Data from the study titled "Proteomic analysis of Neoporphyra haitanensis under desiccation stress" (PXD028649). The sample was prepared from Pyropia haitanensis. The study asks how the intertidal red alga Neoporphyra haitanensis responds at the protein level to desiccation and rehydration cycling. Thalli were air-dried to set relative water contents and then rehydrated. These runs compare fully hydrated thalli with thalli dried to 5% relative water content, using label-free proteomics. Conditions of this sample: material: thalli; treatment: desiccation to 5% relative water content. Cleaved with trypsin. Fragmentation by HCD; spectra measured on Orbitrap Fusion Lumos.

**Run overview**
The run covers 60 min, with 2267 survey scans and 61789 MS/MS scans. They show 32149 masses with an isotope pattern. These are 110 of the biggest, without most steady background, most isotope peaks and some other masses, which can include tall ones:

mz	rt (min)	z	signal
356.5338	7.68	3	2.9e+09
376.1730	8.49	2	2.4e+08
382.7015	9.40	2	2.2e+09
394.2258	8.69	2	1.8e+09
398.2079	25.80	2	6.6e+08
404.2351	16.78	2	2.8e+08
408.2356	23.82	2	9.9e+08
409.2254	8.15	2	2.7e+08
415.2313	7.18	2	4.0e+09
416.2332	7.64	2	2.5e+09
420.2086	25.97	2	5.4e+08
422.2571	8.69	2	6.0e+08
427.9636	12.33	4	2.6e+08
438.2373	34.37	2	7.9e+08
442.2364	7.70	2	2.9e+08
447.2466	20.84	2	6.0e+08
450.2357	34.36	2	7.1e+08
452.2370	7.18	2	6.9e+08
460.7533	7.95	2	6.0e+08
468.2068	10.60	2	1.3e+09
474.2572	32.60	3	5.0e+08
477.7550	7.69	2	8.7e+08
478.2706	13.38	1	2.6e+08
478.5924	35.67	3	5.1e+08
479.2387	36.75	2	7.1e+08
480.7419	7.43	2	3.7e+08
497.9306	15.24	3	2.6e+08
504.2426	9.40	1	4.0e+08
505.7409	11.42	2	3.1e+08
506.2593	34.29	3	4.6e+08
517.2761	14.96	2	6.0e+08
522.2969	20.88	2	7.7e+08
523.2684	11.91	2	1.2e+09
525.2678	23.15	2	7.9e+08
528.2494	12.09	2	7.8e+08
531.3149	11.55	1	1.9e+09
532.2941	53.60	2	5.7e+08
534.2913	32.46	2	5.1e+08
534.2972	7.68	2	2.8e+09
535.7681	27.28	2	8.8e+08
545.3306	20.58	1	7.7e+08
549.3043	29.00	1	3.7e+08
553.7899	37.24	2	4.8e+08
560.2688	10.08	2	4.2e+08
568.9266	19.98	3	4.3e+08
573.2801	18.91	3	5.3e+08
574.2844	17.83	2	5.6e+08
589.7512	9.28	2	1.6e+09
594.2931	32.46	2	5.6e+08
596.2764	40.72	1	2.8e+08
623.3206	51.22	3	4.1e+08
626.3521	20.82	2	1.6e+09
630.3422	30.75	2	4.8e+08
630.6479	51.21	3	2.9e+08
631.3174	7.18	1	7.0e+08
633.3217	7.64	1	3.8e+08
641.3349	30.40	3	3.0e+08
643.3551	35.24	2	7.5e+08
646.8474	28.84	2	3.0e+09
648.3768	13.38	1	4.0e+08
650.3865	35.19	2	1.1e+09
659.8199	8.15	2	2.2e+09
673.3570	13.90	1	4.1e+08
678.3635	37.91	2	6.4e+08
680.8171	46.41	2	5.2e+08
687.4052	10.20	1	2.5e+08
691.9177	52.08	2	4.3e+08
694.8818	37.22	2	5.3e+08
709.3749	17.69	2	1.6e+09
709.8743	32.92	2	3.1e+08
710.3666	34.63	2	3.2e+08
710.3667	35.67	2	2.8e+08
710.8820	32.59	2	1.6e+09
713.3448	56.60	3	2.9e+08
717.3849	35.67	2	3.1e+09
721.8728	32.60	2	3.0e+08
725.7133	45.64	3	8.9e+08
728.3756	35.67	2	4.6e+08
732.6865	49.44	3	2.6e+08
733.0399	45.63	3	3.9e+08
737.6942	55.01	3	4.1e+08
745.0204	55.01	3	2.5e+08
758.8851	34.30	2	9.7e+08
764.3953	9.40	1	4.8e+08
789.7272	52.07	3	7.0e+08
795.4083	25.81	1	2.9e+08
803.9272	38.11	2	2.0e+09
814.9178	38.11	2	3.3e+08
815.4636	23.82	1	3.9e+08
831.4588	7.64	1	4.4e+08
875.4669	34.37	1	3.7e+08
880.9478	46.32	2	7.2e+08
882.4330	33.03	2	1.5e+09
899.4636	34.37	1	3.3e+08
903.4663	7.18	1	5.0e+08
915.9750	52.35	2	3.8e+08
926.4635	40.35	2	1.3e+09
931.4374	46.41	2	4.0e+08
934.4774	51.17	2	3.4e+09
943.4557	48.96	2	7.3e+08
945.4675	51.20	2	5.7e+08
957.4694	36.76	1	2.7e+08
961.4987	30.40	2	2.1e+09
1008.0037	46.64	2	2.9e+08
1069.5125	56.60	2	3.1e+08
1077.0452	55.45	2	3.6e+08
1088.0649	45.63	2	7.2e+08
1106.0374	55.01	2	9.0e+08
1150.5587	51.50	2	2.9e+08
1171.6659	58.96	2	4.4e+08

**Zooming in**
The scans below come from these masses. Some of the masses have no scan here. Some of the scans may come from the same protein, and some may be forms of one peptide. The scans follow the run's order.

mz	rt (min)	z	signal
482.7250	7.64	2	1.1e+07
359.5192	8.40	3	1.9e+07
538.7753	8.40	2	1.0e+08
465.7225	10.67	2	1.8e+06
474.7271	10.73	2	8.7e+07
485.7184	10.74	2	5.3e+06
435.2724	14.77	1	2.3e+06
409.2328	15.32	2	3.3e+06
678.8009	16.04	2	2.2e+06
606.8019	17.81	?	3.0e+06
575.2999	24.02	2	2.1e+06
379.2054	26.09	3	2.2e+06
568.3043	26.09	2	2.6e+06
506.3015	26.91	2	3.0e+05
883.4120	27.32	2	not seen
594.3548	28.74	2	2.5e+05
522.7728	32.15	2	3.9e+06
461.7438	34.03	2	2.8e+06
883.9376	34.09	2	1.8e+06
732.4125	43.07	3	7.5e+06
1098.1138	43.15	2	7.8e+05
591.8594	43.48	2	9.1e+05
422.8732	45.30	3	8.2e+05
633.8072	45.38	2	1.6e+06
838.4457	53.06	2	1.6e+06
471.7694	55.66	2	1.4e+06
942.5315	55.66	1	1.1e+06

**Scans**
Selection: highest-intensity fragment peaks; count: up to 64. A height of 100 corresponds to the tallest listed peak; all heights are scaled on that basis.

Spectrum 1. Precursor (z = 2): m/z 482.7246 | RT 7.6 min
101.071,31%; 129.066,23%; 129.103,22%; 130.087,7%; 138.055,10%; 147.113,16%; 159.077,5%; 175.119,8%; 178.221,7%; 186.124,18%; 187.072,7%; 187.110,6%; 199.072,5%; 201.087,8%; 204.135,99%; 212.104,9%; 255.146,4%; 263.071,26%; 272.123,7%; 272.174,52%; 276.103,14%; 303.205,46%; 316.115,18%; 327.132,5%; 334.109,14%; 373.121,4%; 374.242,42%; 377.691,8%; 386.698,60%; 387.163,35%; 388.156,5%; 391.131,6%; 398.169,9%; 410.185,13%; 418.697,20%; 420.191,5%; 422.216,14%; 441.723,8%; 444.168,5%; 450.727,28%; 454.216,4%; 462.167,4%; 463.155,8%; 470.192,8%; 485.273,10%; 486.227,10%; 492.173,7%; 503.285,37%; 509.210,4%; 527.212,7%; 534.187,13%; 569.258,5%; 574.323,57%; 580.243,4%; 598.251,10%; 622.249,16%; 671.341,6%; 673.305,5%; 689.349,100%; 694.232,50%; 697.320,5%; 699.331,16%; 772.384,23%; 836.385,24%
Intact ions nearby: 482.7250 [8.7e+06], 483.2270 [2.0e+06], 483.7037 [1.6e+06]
Shortlist: {"GAM[Oxidation]DAEAVGK": 0.99}
From: Uncharacterized protein (I4F81_008004, A0ACC3C6T6, Pyropia yezoensis)
Peak annotations: 147.11 y1 | 204.14 y2 | 303.21 y3 | 374.24 y4 | 503.29 y5 | 574.32 y6 | 689.35 y7 | 836.39 y8 | 418.70 y8^2+ | 454.22 y9^2+ | 129.07 b2 | 276.10 b3 | 391.13 b4 | 462.17 b5 | 129.10 y1-18 | 130.09 y1-17 | 186.12 y2-18 | 187.11 y2-17 | 485.27 y5-18 | 671.34 y7-18 | 772.38 y8-64 | 386.70 y8-64^2+ | 410.19 y8-17^2+ | 422.22 y9-64^2+ | 212.10 b3-64 | 327.13 b4-64 | 373.12 b4-18 | 398.17 b5-64 | 527.21 b6-64 | 598.25 b7-64 | 697.32 b8-64 | 101.07 a2 | 450.73 prec-64^2+ | 159.08 int DA-28 | 187.07 int DA | 201.09 int AE | 263.07 int M[Oxidation]D | 316.12 int DAE | 334.11 int AM[Oxidation]D | 463.16 int M[Oxidation]DAE

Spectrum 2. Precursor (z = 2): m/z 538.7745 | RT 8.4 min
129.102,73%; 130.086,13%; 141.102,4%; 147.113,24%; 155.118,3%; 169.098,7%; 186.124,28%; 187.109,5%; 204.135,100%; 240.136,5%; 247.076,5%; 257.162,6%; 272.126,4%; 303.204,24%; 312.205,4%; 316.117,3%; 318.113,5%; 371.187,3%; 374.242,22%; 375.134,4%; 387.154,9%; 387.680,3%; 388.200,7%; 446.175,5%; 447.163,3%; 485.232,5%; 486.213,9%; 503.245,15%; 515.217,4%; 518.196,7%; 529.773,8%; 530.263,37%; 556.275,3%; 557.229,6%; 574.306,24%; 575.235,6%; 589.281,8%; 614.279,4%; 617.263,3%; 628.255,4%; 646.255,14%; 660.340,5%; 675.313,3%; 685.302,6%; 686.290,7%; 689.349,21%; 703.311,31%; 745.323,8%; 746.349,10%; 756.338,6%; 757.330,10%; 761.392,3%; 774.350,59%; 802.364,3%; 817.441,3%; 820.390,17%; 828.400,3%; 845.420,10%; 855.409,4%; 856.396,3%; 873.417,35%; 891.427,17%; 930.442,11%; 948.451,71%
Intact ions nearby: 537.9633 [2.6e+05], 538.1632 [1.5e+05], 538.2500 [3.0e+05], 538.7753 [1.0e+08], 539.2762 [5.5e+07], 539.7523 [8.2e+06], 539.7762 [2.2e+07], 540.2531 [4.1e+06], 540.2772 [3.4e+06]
Relative to scan 1, this peptide measures about 112.10 Da heavier. The peaks in common include scan 1's y1, y2, y3, y4 and y7. Moved by the same mass: that scan's b3 to 388.20 (b4 here).
Shortlist: {"KGAMDAEAVGK": 0.99}
From: Uncharacterized protein (I4F81_008004, A0ACC3C6T6, Pyropia yezoensis)
Peak annotations: 147.11 y1 | 204.14 y2 | 303.20 y3 | 374.24 y4 | 689.35 y7 | 820.39 y8 | 891.43 y9 | 948.45 y10 | 186.12 b2 | 257.16 b3 | 388.20 b4 | 703.31 b7 | 774.35 b8 | 387.68 b8^2+ | 873.42 b9 | 930.44 b10 | 129.10 y1-18 | 130.09 y1-17 | 187.11 y2-17 | 169.10 b2-17 | 240.14 b3-17 | 685.30 b7-18 | 686.29 b7-17 | 756.34 b8-18 | 855.41 b9-18 | 856.40 b9-17 | 675.31 a7 | 746.35 a8 | 845.42 a9 | 529.77 prec-18^2+ | 530.26 prec-17^2+ | 247.08 int MD | 272.13 int AEA | 316.12 int DAE | 318.11 int AMD | 375.13 int GAMD | 387.15 int DAEA

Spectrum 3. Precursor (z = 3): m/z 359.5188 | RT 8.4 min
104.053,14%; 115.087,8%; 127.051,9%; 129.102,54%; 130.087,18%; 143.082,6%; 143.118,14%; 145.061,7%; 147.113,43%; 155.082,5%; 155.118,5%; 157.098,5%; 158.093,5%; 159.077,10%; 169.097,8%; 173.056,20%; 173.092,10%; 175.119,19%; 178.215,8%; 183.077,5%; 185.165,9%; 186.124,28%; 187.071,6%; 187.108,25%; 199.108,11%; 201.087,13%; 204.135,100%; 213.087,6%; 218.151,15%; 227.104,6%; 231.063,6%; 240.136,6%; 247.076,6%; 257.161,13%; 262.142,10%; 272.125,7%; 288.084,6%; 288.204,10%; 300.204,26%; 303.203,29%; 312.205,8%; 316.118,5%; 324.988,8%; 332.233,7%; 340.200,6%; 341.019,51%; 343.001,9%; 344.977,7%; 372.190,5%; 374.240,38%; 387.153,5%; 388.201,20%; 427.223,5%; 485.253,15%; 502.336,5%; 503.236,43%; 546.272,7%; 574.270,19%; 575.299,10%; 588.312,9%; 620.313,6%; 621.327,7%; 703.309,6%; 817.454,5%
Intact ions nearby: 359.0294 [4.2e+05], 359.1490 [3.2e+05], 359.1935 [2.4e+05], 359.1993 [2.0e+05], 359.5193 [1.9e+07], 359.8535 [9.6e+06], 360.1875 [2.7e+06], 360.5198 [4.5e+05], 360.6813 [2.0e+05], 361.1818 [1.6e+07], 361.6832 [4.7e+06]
The same neutral mass as scan 2, at another charge and at about the same time. Shared peaks include that scan's b2, b3, b4, b7, y1, y2, y3 and y4.
Shortlist: {"KGAMDAEAVGK": 0.99}
From: Uncharacterized protein (I4F81_008004, A0ACC3C6T6, Pyropia yezoensis)
Peak annotations: 147.11 y1 | 204.14 y2 | 303.20 y3 | 374.24 y4 | 186.12 b2 | 257.16 b3 | 388.20 b4 | 574.27 b6 | 703.31 b7 | 129.10 y1-18 | 130.09 y1-17 | 187.11 y2-17 | 169.10 b2-17 | 240.14 b3-17 | 546.27 a6 | 157.10 int VG | 159.08 int DA-28 | 173.09 int AE-28 | 183.08 int AE-18 | 187.07 int DA | 201.09 int AE | 247.08 int MD | 272.13 int AEA | 387.15 int DAEA | 104.05 immonium M

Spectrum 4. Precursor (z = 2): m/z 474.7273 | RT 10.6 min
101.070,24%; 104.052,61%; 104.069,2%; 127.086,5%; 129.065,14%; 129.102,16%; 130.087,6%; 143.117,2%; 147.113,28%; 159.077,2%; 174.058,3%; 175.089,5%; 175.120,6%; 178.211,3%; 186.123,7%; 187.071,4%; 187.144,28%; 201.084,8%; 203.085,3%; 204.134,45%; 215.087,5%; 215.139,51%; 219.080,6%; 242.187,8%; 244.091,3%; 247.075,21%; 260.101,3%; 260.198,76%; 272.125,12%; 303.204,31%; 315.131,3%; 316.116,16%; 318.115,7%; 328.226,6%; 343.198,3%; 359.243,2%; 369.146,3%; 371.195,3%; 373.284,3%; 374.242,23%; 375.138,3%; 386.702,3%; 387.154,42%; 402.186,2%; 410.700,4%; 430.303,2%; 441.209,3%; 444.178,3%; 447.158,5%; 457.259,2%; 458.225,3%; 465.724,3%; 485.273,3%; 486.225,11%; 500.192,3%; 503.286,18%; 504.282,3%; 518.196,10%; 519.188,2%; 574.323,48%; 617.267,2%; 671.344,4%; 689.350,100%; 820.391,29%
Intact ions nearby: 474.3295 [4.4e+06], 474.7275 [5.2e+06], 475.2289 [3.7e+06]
Against scan 1, the neutral mass is about 15.99 Da lighter. Recurring here: that scan's b2, y1, y2, y3, y4, y5, y6 and y7. Moved by the same mass, divided by the ion's charge: scan 1's b4 to 375.14, y8 to 820.39, y8^2+ to 410.70.
Shortlist: {"GAMDAEAVGK": 0.99}
From: Uncharacterized protein (I4F81_008004, A0ACC3C6T6, Pyropia yezoensis)
Peak annotations: 147.11 y1 | 204.13 y2 | 303.20 y3 | 374.24 y4 | 503.29 y5 | 574.32 y6 | 689.35 y7 | 820.39 y8 | 410.70 y8^2+ | 129.07 b2 | 375.14 b4 | 129.10 y1-18 | 130.09 y1-17 | 186.12 y2-18 | 485.27 y5-18 | 671.34 y7-18 | 402.19 y8-17^2+ | 101.07 a2 | 465.72 prec-18^2+ | 159.08 int DA-28 | 175.09 int AM-28 | 187.07 int DA | 203.09 int AM | 219.08 int MD-28 | 247.08 int MD | 272.13 int AEA | 316.12 int DAE | 318.12 int AMD | 371.20 int AEAV | 387.15 int DAEA | 447.16 int MDAE | 104.05 immonium M

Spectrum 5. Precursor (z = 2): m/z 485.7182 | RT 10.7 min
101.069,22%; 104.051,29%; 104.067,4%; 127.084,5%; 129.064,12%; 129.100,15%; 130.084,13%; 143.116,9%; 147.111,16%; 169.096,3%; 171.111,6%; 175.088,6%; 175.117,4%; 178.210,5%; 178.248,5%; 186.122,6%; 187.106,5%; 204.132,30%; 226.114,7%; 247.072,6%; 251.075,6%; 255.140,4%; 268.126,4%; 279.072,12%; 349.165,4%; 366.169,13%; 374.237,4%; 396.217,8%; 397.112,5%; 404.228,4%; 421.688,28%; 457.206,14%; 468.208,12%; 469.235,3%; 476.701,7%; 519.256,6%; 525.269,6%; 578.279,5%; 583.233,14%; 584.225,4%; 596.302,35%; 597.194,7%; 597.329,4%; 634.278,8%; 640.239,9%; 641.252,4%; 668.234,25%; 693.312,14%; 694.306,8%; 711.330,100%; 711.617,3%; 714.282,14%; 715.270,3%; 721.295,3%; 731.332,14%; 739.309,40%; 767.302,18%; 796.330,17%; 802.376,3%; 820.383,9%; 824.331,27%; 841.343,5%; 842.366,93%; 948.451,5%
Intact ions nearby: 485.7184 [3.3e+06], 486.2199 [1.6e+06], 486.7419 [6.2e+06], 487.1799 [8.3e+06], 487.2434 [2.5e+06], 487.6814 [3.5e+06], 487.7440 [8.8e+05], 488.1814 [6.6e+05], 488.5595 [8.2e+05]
Compared with scan 4, the neutral mass is about 21.98 Da heavier. Shared peaks include that scan's b2, y1, y2 and y4. Moved by the same mass, divided by the ion's charge: scan 4's y5 to 525.27, y6 to 596.30, y7 to 711.33, y8 to 842.37, y8^2+ to 421.69.
Shortlist: {"GAMDAEAVGK with a sodium ion in place of a proton (+21.982 Da); the site is not settled": 0.90}
From: Uncharacterized protein (I4F81_008004, A0ACC3C6T6, Pyropia yezoensis)
Peak annotations: 147.11 y1 | 204.13 y2 | 374.24 y4 | 525.27 y5 | 596.30 y6 | 711.33 y7 | 842.37 y8 | 421.69 y8^2+ | 457.21 y9^2+ | 129.06 b2 | 597.19 b6 | 668.23 b7 | 767.30 b8 | 824.33 b9 | 130.08 y1-17 | 186.12 y2-18 | 187.11 y2-17 | 578.28 y6-18 | 693.31 y7-18 | 694.31 y7-17 | 101.07 a2 | 640.24 a7 | 739.31 a8 | 796.33 a9 | 171.11 int AV | 104.05 immonium M

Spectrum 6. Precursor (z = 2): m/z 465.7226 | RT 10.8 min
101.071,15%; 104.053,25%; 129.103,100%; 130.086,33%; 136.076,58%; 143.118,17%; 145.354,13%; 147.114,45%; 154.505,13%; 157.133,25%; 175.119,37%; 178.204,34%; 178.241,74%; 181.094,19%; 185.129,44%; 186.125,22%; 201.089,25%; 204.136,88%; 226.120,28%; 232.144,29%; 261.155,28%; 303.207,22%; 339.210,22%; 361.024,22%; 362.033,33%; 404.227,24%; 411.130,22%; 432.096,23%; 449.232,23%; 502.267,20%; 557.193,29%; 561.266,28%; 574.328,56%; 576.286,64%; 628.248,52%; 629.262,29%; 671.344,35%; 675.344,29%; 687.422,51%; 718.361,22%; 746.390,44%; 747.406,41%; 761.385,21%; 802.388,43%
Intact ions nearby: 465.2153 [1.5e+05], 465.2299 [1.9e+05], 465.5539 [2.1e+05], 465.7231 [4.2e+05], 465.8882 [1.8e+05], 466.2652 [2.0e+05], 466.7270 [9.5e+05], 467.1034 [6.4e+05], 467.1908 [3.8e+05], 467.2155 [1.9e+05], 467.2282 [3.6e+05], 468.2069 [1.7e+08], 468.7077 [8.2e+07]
Relative to scan 4, the neutral mass is about 18.01 Da lighter. Recurring here: scan 4's y1, y2, y3 and y6. Shifted by that mass: that scan's y7 to 671.34, y8 to 802.39.
Shortlist: {"GAMD[Dehydrated]AEAVGK": 0.90}
From: Uncharacterized protein (I4F81_008004, A0ACC3C6T6, Pyropia yezoensis)
Peak annotations: 147.11 y1 | 204.14 y2 | 303.21 y3 | 574.33 y6 | 671.34 y7 | 802.39 y8 | 628.25 b7 | 129.10 y1-18 | 130.09 y1-17 | 186.13 y2-18 | 101.07 a2 | 104.05 immonium M

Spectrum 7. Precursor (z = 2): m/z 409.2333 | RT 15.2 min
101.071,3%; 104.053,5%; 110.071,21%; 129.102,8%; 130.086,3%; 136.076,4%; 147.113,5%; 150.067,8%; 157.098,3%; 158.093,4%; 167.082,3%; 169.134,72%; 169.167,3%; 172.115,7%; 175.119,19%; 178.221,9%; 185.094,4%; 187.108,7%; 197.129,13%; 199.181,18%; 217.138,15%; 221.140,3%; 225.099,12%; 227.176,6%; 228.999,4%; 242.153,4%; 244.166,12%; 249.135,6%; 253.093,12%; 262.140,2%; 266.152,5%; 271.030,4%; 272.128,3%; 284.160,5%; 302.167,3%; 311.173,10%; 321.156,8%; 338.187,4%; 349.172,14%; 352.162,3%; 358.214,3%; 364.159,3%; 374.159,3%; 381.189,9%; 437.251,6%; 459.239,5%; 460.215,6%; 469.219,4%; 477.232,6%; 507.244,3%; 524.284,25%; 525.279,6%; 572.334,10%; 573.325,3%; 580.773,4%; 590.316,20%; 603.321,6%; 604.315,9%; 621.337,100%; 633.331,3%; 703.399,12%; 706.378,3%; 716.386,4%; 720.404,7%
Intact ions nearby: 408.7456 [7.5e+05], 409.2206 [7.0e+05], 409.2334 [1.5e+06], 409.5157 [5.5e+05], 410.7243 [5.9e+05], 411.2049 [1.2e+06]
Shortlist: {"PVPSVYR": 0.99}
From: Uncharacterized protein (I4F81_004446, A0ACC3BWF7, Pyropia yezoensis)
Peak annotations: 175.12 y1 | 338.19 y2 | 437.25 y3 | 524.28 y4 | 621.34 y5 | 311.17 y5^2+ | 720.40 y6 | 197.13 b2 | 158.09 y1-17 | 321.16 y2-17 | 603.32 y5-18 | 604.32 y5-17 | 302.17 y5-18^2+ | 169.13 a2 | 157.10 int PS-28 | 167.08 int PS-18 | 185.09 int PS | 187.11 int SV | 266.15 int VPS-18 | 284.16 int VPS | 136.08 immonium Y

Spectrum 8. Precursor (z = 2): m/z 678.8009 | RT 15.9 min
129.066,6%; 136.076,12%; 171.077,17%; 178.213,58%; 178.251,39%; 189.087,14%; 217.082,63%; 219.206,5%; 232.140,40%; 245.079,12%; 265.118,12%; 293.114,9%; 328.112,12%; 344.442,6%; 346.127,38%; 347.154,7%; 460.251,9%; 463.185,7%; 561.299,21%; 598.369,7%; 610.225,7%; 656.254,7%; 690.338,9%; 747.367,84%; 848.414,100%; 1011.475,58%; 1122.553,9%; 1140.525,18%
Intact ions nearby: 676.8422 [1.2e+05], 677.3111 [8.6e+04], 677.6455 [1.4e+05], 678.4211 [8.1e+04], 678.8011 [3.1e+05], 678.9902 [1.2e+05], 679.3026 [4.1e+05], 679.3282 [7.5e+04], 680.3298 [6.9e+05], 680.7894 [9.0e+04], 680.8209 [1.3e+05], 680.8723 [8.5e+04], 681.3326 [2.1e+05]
Shortlist: no reliable match

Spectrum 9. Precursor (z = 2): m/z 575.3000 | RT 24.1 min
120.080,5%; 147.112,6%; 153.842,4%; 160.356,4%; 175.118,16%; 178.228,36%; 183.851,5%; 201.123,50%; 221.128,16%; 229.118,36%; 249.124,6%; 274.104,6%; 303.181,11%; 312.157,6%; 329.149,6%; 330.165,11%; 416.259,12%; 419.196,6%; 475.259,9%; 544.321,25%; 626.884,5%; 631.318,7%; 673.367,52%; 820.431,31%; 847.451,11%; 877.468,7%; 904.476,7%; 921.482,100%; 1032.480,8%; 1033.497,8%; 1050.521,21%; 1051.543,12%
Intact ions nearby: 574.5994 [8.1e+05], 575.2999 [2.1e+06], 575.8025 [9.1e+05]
Shortlist: {"VETFEQLQR": 0.99}
From: Large ribosomal subunit protein uL13c (rpl13, M9PQP6, Pyropia haitanensis)
Peak annotations: 175.12 y1 | 303.18 y2 | 416.26 y3 | 544.32 y4 | 673.37 y5 | 820.43 y6 | 921.48 y7 | 1050.52 y8 | 229.12 b2 | 330.17 b3 | 1033.50 y8-17 | 312.16 b3-18 | 201.12 a2 | 221.13 int TF-28 | 249.12 int TF | 120.08 immonium F

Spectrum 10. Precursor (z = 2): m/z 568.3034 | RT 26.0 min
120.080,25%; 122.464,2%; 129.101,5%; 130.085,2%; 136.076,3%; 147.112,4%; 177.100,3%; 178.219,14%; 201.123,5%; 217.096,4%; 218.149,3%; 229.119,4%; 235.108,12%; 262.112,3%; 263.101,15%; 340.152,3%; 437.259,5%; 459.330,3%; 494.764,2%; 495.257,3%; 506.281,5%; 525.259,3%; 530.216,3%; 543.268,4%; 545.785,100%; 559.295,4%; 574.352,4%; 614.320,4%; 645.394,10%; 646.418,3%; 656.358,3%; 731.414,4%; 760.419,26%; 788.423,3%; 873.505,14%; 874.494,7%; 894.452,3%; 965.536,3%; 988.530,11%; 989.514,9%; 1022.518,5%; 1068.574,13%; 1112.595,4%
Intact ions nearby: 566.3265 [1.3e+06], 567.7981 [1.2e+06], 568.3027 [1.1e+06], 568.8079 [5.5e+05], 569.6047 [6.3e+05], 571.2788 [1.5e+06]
Shortlist: {"FDIDADKLAK": 0.99}
From: Uncharacterized protein (I4F81_008004, A0ACC3C6T6, Pyropia yezoensis)
Peak annotations: 147.11 y1 | 218.15 y2 | 459.33 y4 | 574.35 y5 | 645.39 y6 | 760.42 y7 | 873.51 y8 | 437.26 y8^2+ | 988.53 y9 | 494.76 y9^2+ | 263.10 b2 | 989.51 b9 | 495.26 b9^2+ | 129.10 y1-18 | 130.09 y1-17 | 201.12 y2-17 | 235.11 a2 | 559.30 prec-18^2+ | 229.12 int DI | 120.08 immonium F

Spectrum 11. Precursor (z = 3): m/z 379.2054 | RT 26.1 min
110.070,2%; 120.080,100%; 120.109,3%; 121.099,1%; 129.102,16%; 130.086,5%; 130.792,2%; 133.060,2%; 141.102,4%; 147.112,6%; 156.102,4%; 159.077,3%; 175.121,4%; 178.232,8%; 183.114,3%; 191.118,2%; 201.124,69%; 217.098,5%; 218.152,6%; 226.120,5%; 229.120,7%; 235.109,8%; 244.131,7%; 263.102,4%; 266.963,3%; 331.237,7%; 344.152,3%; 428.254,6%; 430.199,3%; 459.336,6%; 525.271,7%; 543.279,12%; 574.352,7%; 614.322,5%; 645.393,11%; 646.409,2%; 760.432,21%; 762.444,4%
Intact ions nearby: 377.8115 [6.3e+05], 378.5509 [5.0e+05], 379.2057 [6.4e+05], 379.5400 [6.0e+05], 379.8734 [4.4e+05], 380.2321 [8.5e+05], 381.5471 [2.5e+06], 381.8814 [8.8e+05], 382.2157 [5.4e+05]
The same neutral mass as scan 10, at another charge and at about the same time. Recurring here: scan 10's b2, y1, y2, y4, y5, y6 and y7.
Shortlist: {"FDIDADKLAK": 0.99}
From: Uncharacterized protein (I4F81_008004, A0ACC3C6T6, Pyropia yezoensis)
Peak annotations: 147.11 y1 | 218.15 y2 | 331.24 y3 | 459.34 y4 | 574.35 y5 | 645.39 y6 | 760.43 y7 | 263.10 b2 | 129.10 y1-18 | 130.09 y1-17 | 201.12 y2-17 | 428.25 y8-18^2+ | 235.11 a2 | 229.12 int DI | 244.13 int DK | 120.08 immonium F

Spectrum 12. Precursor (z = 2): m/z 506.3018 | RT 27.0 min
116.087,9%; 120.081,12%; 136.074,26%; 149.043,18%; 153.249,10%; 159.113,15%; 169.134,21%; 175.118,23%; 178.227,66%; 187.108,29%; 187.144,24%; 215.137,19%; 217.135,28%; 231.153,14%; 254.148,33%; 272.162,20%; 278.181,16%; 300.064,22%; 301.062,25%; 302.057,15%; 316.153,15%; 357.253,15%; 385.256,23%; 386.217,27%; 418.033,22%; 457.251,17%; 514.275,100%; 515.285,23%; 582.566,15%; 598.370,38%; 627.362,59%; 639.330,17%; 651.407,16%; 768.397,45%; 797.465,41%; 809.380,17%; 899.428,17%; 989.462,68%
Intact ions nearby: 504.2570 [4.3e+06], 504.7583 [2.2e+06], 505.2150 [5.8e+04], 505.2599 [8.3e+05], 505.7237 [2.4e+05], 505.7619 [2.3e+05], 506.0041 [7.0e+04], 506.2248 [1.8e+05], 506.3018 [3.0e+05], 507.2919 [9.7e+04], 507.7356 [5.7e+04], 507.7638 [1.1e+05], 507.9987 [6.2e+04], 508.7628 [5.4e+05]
Shortlist: {"LTGLIGAPGGR": 0.99}
From: Uncharacterized protein (I4F81_011571, A0ACC3CFM9, Pyropia yezoensis)
Peak annotations: 175.12 y1 | 386.22 y4 | 457.25 y5 | 514.28 y6 | 627.36 y7 | 797.47 y9 | 215.14 b2 | 272.16 b3 | 254.15 b3-18 | 187.14 a2

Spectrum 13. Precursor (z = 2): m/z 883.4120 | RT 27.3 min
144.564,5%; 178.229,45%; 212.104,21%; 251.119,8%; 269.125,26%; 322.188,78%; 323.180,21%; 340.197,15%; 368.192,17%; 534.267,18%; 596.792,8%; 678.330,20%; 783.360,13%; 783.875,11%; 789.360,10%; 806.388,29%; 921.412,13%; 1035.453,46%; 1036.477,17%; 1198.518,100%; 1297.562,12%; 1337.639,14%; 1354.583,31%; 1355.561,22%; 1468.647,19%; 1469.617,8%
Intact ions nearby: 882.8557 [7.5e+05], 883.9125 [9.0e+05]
Shortlist: {"LSPNGVYNDQGSPDFR": 0.99}
From: Uncharacterized protein (I4F81_004791, A0ACC3BW13, Pyropia yezoensis)
Peak annotations: 322.19 y2 | 534.27 y4 | 678.33 y6 | 806.39 y7 | 921.41 y8 | 1035.45 y9 | 1198.52 y10 | 1297.56 y11 | 1354.58 y12 | 1468.65 y13 | 783.36 y14^2+ | 789.36 y7-17 | 212.10 int PN | 269.13 int PNG | 368.19 int PNGV

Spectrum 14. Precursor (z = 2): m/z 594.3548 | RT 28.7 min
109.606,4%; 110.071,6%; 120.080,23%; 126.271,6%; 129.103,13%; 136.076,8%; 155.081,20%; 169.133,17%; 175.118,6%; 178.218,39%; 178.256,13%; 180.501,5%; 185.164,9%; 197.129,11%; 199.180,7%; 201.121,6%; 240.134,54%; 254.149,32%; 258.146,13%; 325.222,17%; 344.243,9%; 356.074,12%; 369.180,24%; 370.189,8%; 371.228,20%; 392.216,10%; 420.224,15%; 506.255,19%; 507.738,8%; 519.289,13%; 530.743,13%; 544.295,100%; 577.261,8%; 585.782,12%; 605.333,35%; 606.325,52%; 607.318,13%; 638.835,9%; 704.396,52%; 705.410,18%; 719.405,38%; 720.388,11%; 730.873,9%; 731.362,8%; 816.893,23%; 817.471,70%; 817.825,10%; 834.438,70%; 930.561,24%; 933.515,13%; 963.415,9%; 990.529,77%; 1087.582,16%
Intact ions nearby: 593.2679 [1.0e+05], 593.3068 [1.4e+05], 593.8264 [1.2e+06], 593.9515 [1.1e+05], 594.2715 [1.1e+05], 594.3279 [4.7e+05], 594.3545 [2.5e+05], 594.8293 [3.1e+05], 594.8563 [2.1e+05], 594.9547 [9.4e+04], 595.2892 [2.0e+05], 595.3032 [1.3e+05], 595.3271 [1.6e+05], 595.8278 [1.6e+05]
Shortlist: {"GTVIIVVNTGSK": 0.98}
From: UTP--glucose-1-phosphate uridylyltransferase (glugp, A0A1J0I8U6, Pyropia haitanensis)
Peak annotations: 392.22 y4 | 506.26 y5 | 605.33 y6 | 704.40 y7 | 817.47 y8 | 930.56 y9 | 258.15 b3 | 371.23 b4 | 129.10 y1-18 | 240.13 b3-18
Likely interfering peptide: VPGVDLSVASSR (2+), giving 175.12 y1 | 197.13 b2 | 254.15 b3 | 420.22 y4 | 519.29 y5 | 606.33 y6 | 719.41 y7 | 834.44 y8 | 990.53 y10 | 1087.58 y11

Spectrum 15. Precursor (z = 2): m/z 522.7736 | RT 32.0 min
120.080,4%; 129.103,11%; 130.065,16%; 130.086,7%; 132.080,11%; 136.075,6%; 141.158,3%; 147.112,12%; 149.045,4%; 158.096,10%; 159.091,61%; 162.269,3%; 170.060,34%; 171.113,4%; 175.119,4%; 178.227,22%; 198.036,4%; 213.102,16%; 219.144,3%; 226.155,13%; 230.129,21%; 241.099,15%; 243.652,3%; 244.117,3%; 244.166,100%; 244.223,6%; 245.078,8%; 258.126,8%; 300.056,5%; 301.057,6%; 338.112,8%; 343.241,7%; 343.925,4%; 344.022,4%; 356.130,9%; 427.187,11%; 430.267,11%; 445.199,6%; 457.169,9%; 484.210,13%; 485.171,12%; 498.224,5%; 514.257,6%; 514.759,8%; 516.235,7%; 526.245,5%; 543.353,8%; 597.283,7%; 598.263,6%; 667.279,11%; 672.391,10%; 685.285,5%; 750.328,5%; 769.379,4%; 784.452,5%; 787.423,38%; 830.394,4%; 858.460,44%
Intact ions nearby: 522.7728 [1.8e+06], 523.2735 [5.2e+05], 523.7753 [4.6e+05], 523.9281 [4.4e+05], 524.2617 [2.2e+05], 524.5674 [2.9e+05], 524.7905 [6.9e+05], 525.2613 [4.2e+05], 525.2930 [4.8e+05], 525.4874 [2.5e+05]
Shortlist: {"WADELSVPK": 0.99}
From: Uncharacterized protein (I4F81_004446, A0ACC3BWF7, Pyropia yezoensis)
Peak annotations: 147.11 y1 | 244.17 y2 | 343.24 y3 | 430.27 y4 | 543.35 y5 | 672.39 y6 | 787.42 y7 | 858.46 y8 | 258.13 b2 | 129.10 y1-18 | 130.09 y1-17 | 226.16 y2-18 | 230.13 a2 | 514.26 prec-17^2+ | 245.08 int DE | 159.09 immonium W | 514.76 prec-17^2+ isotope

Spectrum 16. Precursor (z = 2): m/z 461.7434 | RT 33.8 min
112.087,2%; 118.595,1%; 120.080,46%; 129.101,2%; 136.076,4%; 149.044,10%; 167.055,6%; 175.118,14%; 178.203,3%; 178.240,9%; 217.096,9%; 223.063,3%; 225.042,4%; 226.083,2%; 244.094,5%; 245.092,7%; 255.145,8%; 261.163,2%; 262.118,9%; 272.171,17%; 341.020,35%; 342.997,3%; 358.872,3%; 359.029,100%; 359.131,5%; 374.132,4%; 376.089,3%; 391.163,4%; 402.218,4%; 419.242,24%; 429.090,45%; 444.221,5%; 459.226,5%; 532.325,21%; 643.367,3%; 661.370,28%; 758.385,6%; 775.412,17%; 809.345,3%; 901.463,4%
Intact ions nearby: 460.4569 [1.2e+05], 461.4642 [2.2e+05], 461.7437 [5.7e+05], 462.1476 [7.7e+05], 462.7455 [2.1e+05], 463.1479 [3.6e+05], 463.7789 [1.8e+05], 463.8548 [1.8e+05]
Shortlist: {"FNELFPR": 0.99}
From: Uncharacterized protein (I4F81_004446, A0ACC3BWF7, Pyropia yezoensis)
Peak annotations: 175.12 y1 | 272.17 y2 | 419.24 y3 | 532.33 y4 | 661.37 y5 | 775.41 y6 | 262.12 b2 | 391.16 b3 | 255.15 y2-17 | 402.22 y3-17 | 643.37 y5-18 | 758.39 y6-17 | 245.09 b2-17 | 374.13 b3-17 | 226.08 int NE-18 | 244.09 int NE | 112.09 immonium R-17 | 120.08 immonium F

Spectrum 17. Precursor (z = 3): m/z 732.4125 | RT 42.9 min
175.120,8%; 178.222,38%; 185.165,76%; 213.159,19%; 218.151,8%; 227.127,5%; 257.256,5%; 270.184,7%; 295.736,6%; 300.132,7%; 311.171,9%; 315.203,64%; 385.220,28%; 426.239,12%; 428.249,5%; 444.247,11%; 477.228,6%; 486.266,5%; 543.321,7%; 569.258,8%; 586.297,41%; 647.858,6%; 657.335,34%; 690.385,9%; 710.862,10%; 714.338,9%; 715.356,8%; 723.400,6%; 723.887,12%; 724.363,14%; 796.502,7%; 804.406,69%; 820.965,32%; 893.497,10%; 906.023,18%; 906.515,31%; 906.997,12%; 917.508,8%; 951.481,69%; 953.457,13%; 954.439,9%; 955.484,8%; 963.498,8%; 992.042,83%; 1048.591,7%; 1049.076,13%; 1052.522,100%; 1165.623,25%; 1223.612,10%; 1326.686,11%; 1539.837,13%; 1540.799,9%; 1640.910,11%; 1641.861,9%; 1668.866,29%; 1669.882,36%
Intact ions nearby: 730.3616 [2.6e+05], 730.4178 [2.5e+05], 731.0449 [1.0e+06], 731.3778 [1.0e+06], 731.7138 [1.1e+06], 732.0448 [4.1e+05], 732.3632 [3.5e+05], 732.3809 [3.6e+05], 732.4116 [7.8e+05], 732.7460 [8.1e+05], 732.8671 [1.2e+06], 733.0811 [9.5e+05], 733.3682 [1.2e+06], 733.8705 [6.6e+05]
Shortlist: {"VIGDGISANRPVVVQFVEPAK": 0.99}
From: Uncharacterized protein (I4F81_011831, A0ACC3CGQ6, Pyropia yezoensis)
Peak annotations: 218.15 y2 | 315.20 y3 | 444.25 y4 | 543.32 y5 | 690.39 y6 | 917.51 y8 | 1640.91 y15 | 820.97 y15^2+ | 906.02 y17^2+ | 992.04 y19^2+ | 1048.59 y20^2+ | 213.16 b2 | 270.18 b3 | 426.24 y4-18 | 185.17 a2
Likely interfering peptide: GGAGGLTFFAPNEAR (2+), giving 175.12 y1 | 300.13 b5 | 586.30 y5 | 657.34 y6 | 804.41 y7 | 1052.52 y9

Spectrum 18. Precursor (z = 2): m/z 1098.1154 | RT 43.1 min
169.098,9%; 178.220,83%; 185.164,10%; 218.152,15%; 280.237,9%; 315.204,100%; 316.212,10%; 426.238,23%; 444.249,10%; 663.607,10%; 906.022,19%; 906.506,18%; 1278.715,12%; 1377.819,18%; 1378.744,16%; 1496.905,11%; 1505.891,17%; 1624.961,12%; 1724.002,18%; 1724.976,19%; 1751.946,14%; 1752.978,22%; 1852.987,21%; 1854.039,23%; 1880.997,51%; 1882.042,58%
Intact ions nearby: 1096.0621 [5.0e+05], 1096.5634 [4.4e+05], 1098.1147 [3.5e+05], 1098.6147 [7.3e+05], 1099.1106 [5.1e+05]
The same neutral mass as scan 17, at another charge and at about the same time. The peaks in common include scan 17's y2, y3, y4 and y17^2+.
Shortlist: {"VIGDGISANRPVVVQFVEPAK": 0.90}
From: Uncharacterized protein (I4F81_011831, A0ACC3CGQ6, Pyropia yezoensis)
Peak annotations: 218.15 y2 | 315.20 y3 | 444.25 y4 | 906.02 y17^2+ | 1278.72 b13 | 1751.95 b17 | 1881.00 b18 | 426.24 y4-18 | 185.16 a2 | 1724.00 a17 | 169.10 int PA

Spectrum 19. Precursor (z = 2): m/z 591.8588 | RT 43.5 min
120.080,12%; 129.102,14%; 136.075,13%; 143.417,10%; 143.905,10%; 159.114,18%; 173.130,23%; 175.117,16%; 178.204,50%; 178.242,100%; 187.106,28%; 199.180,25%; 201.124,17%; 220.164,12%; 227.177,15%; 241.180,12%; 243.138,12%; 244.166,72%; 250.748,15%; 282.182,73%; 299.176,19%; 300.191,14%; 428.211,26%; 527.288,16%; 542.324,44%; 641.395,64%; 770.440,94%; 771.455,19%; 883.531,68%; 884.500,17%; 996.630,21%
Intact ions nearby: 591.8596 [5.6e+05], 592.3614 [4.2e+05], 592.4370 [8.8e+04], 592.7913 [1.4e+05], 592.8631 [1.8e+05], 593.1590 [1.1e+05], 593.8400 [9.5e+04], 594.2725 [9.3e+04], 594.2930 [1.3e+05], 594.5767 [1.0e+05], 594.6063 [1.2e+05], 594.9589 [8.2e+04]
Shortlist: {"VSLLEVAQVPK": 0.99}
From: UTP--glucose-1-phosphate uridylyltransferase (glugp, A0A1J0I8U6, Pyropia haitanensis)
Peak annotations: 244.17 y2 | 770.44 y7 | 883.53 y8 | 187.11 b2 | 300.19 b3 | 542.32 b5 | 641.40 b6 | 129.10 y1-18 | 282.18 b3-18 | 159.11 a2 | 173.13 int SL-28 | 199.18 int LL-28 | 201.12 int SL | 227.18 int LL | 428.21 int EVAQ

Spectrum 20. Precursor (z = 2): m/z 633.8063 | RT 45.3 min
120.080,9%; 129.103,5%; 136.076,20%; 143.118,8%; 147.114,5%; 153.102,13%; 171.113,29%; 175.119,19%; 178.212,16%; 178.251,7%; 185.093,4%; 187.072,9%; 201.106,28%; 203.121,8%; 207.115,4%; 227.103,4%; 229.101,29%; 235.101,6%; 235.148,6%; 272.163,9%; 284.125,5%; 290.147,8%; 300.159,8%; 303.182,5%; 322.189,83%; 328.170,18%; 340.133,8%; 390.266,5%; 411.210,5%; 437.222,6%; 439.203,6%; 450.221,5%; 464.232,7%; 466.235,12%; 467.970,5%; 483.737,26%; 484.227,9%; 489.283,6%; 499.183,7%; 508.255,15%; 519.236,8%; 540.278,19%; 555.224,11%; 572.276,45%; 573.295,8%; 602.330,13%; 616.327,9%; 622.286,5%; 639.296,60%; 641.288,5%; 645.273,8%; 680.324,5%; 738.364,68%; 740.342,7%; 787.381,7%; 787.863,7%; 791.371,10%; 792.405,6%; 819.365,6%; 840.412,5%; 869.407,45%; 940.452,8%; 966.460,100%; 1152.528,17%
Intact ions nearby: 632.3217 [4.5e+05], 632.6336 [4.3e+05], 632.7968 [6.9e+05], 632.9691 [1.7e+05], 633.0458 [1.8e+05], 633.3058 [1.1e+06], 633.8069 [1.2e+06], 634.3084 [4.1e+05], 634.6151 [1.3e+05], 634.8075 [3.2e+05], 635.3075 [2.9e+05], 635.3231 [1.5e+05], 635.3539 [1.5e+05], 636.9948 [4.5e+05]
Shortlist: {"LGEPMVMADFR at M+1": 0.99}
From: Uncharacterized protein (I4F81_004791, A0ACC3BW13, Pyropia yezoensis)
Peak annotations: 175.12 y1 | 322.19 y2 | 437.22 y3 | 508.26 y4 | 639.30 y5 | 738.36 y6 | 869.41 y7 | 966.46 y8 | 483.74 y8^2+ | 1152.53 y10 | 171.11 b2 | 300.16 b3 | 153.10 b2-18 | 740.34 b7-18 | 143.12 a2 | 272.16 a3 | 187.07 int GE | 201.11 int PM-28 | 227.10 int EP | 229.10 int PM | 284.13 int GEP | 328.17 int PMV | 645.27 int PMVMAD | 120.08 immonium F

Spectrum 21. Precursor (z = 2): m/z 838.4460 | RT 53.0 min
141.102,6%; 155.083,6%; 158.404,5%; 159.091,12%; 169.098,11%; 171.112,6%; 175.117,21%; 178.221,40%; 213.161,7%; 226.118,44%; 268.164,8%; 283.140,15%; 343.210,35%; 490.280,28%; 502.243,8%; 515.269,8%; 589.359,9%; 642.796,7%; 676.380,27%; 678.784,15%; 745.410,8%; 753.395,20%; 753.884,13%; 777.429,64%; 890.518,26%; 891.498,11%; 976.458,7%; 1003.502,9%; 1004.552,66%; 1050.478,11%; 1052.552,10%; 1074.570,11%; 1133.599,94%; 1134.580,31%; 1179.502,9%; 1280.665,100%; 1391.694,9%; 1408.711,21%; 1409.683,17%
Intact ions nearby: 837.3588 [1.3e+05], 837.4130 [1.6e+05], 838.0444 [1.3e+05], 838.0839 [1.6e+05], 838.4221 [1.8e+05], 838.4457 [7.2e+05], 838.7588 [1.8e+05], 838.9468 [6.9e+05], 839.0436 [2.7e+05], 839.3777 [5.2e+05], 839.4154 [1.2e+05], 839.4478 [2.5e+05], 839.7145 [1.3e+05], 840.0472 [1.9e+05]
Shortlist: unassigned

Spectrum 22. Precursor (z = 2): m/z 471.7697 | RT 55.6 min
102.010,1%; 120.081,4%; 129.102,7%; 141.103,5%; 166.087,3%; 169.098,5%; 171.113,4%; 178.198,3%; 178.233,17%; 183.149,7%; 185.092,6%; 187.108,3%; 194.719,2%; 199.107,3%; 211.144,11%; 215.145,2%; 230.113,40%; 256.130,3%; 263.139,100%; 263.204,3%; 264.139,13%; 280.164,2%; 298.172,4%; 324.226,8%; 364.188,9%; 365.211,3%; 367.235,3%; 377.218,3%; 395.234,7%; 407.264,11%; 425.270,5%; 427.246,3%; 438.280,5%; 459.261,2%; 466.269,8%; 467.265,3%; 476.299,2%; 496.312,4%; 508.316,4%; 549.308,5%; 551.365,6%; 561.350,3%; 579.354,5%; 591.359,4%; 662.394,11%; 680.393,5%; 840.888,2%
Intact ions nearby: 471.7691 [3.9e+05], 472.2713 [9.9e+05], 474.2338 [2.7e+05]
Shortlist: {"APSPLLTPF": 0.99}
From: Uncharacterized protein (I4F81_004791, A0ACC3BW13, Pyropia yezoensis)
Peak annotations: 166.09 y1 | 263.14 y2 | 364.19 y3 | 169.10 b2 | 256.13 b3 | 466.27 b5 | 579.35 b6 | 680.39 b7 | 459.26 y4-18 | 561.35 b6-18 | 662.39 b7-18 | 141.10 a2 | 171.11 int TP-28 | 183.15 int PL-28 | 185.09 int PS | 199.11 int TP | 211.14 int PL | 508.32 int PSPLL | 120.08 immonium F

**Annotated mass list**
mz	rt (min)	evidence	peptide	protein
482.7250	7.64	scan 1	GAM[Oxidation]DAEAVGK	Uncharacterized protein (A0ACC3C6T6)
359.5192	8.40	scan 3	KGAMDAEAVGK	Uncharacterized protein (A0ACC3C6T6)
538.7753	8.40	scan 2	KGAMDAEAVGK	Uncharacterized protein (A0ACC3C6T6)
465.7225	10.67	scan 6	GAMD[Dehydrated]AEAVGK	Uncharacterized protein (A0ACC3C6T6)
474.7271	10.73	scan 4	GAMDAEAVGK	Uncharacterized protein (A0ACC3C6T6)
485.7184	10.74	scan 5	GAMDAEAVGK and a sodium ion in place of a proton (+21.982 Da), position not fixed by the fragments	Uncharacterized protein (A0ACC3C6T6)
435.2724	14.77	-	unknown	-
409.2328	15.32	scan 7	PVPSVYR	Uncharacterized protein (A0ACC3BWF7)
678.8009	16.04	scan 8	unknown	-
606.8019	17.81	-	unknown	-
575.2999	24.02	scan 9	VETFEQLQR	rpl13
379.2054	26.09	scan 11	FDIDADKLAK	Uncharacterized protein (A0ACC3C6T6)
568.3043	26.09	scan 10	FDIDADKLAK	Uncharacterized protein (A0ACC3C6T6)
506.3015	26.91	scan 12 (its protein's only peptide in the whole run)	LTGLIGAPGGR	Uncharacterized protein (A0ACC3CFM9) (rests on one peptide)
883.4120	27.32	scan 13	LSPNGVYNDQGSPDFR	Uncharacterized protein (A0ACC3BW13)
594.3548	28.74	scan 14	GTVIIVVNTGSK	glugp
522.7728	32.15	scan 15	WADELSVPK	Uncharacterized protein (A0ACC3BWF7)
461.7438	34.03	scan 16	FNELFPR	Uncharacterized protein (A0ACC3BWF7)
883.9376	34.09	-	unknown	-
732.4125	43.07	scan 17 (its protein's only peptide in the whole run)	VIGDGISANRPVVVQFVEPAK	Uncharacterized protein (A0ACC3CGQ6) (rests on one peptide)
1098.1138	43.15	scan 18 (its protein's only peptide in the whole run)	VIGDGISANRPVVVQFVEPAK	Uncharacterized protein (A0ACC3CGQ6) (rests on one peptide)
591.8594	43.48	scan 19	VSLLEVAQVPK	glugp
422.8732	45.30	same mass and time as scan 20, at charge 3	LGEPMVMADFR at M+1	Uncharacterized protein (A0ACC3BW13)
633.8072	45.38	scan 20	LGEPMVMADFR at M+1	Uncharacterized protein (A0ACC3BW13)
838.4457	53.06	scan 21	unknown	-
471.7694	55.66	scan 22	APSPLLTPF	Uncharacterized protein (A0ACC3BW13)
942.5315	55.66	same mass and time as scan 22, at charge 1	APSPLLTPF	Uncharacterized protein (A0ACC3BW13)

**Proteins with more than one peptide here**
- Scans 1, 2, 3, 4, 5, 6, 10 and 11: 3 peptides of Uncharacterized protein (I4F81_008004, A0ACC3C6T6, Pyropia yezoensis). These scans cover residues 138-147 and 159-169 of its 177 residues.
- Scans 7, 15 and 16: 3 peptides of Uncharacterized protein (I4F81_004446, A0ACC3BWF7, Pyropia yezoensis). These scans cover residues 112-125 and 267-275 of its 332 residues.
- Scans 13, 20 and 22: 3 peptides of Uncharacterized protein (I4F81_004791, A0ACC3BW13, Pyropia yezoensis). These scans cover residues 2-10, 232-247 and 278-288 of its 368 residues.
- Scans 14 and 19: 2 peptides of UTP--glucose-1-phosphate uridylyltransferase (glugp, A0A1J0I8U6, Pyropia haitanensis). These scans cover residues 305-315 and 476-487 of its 510 residues.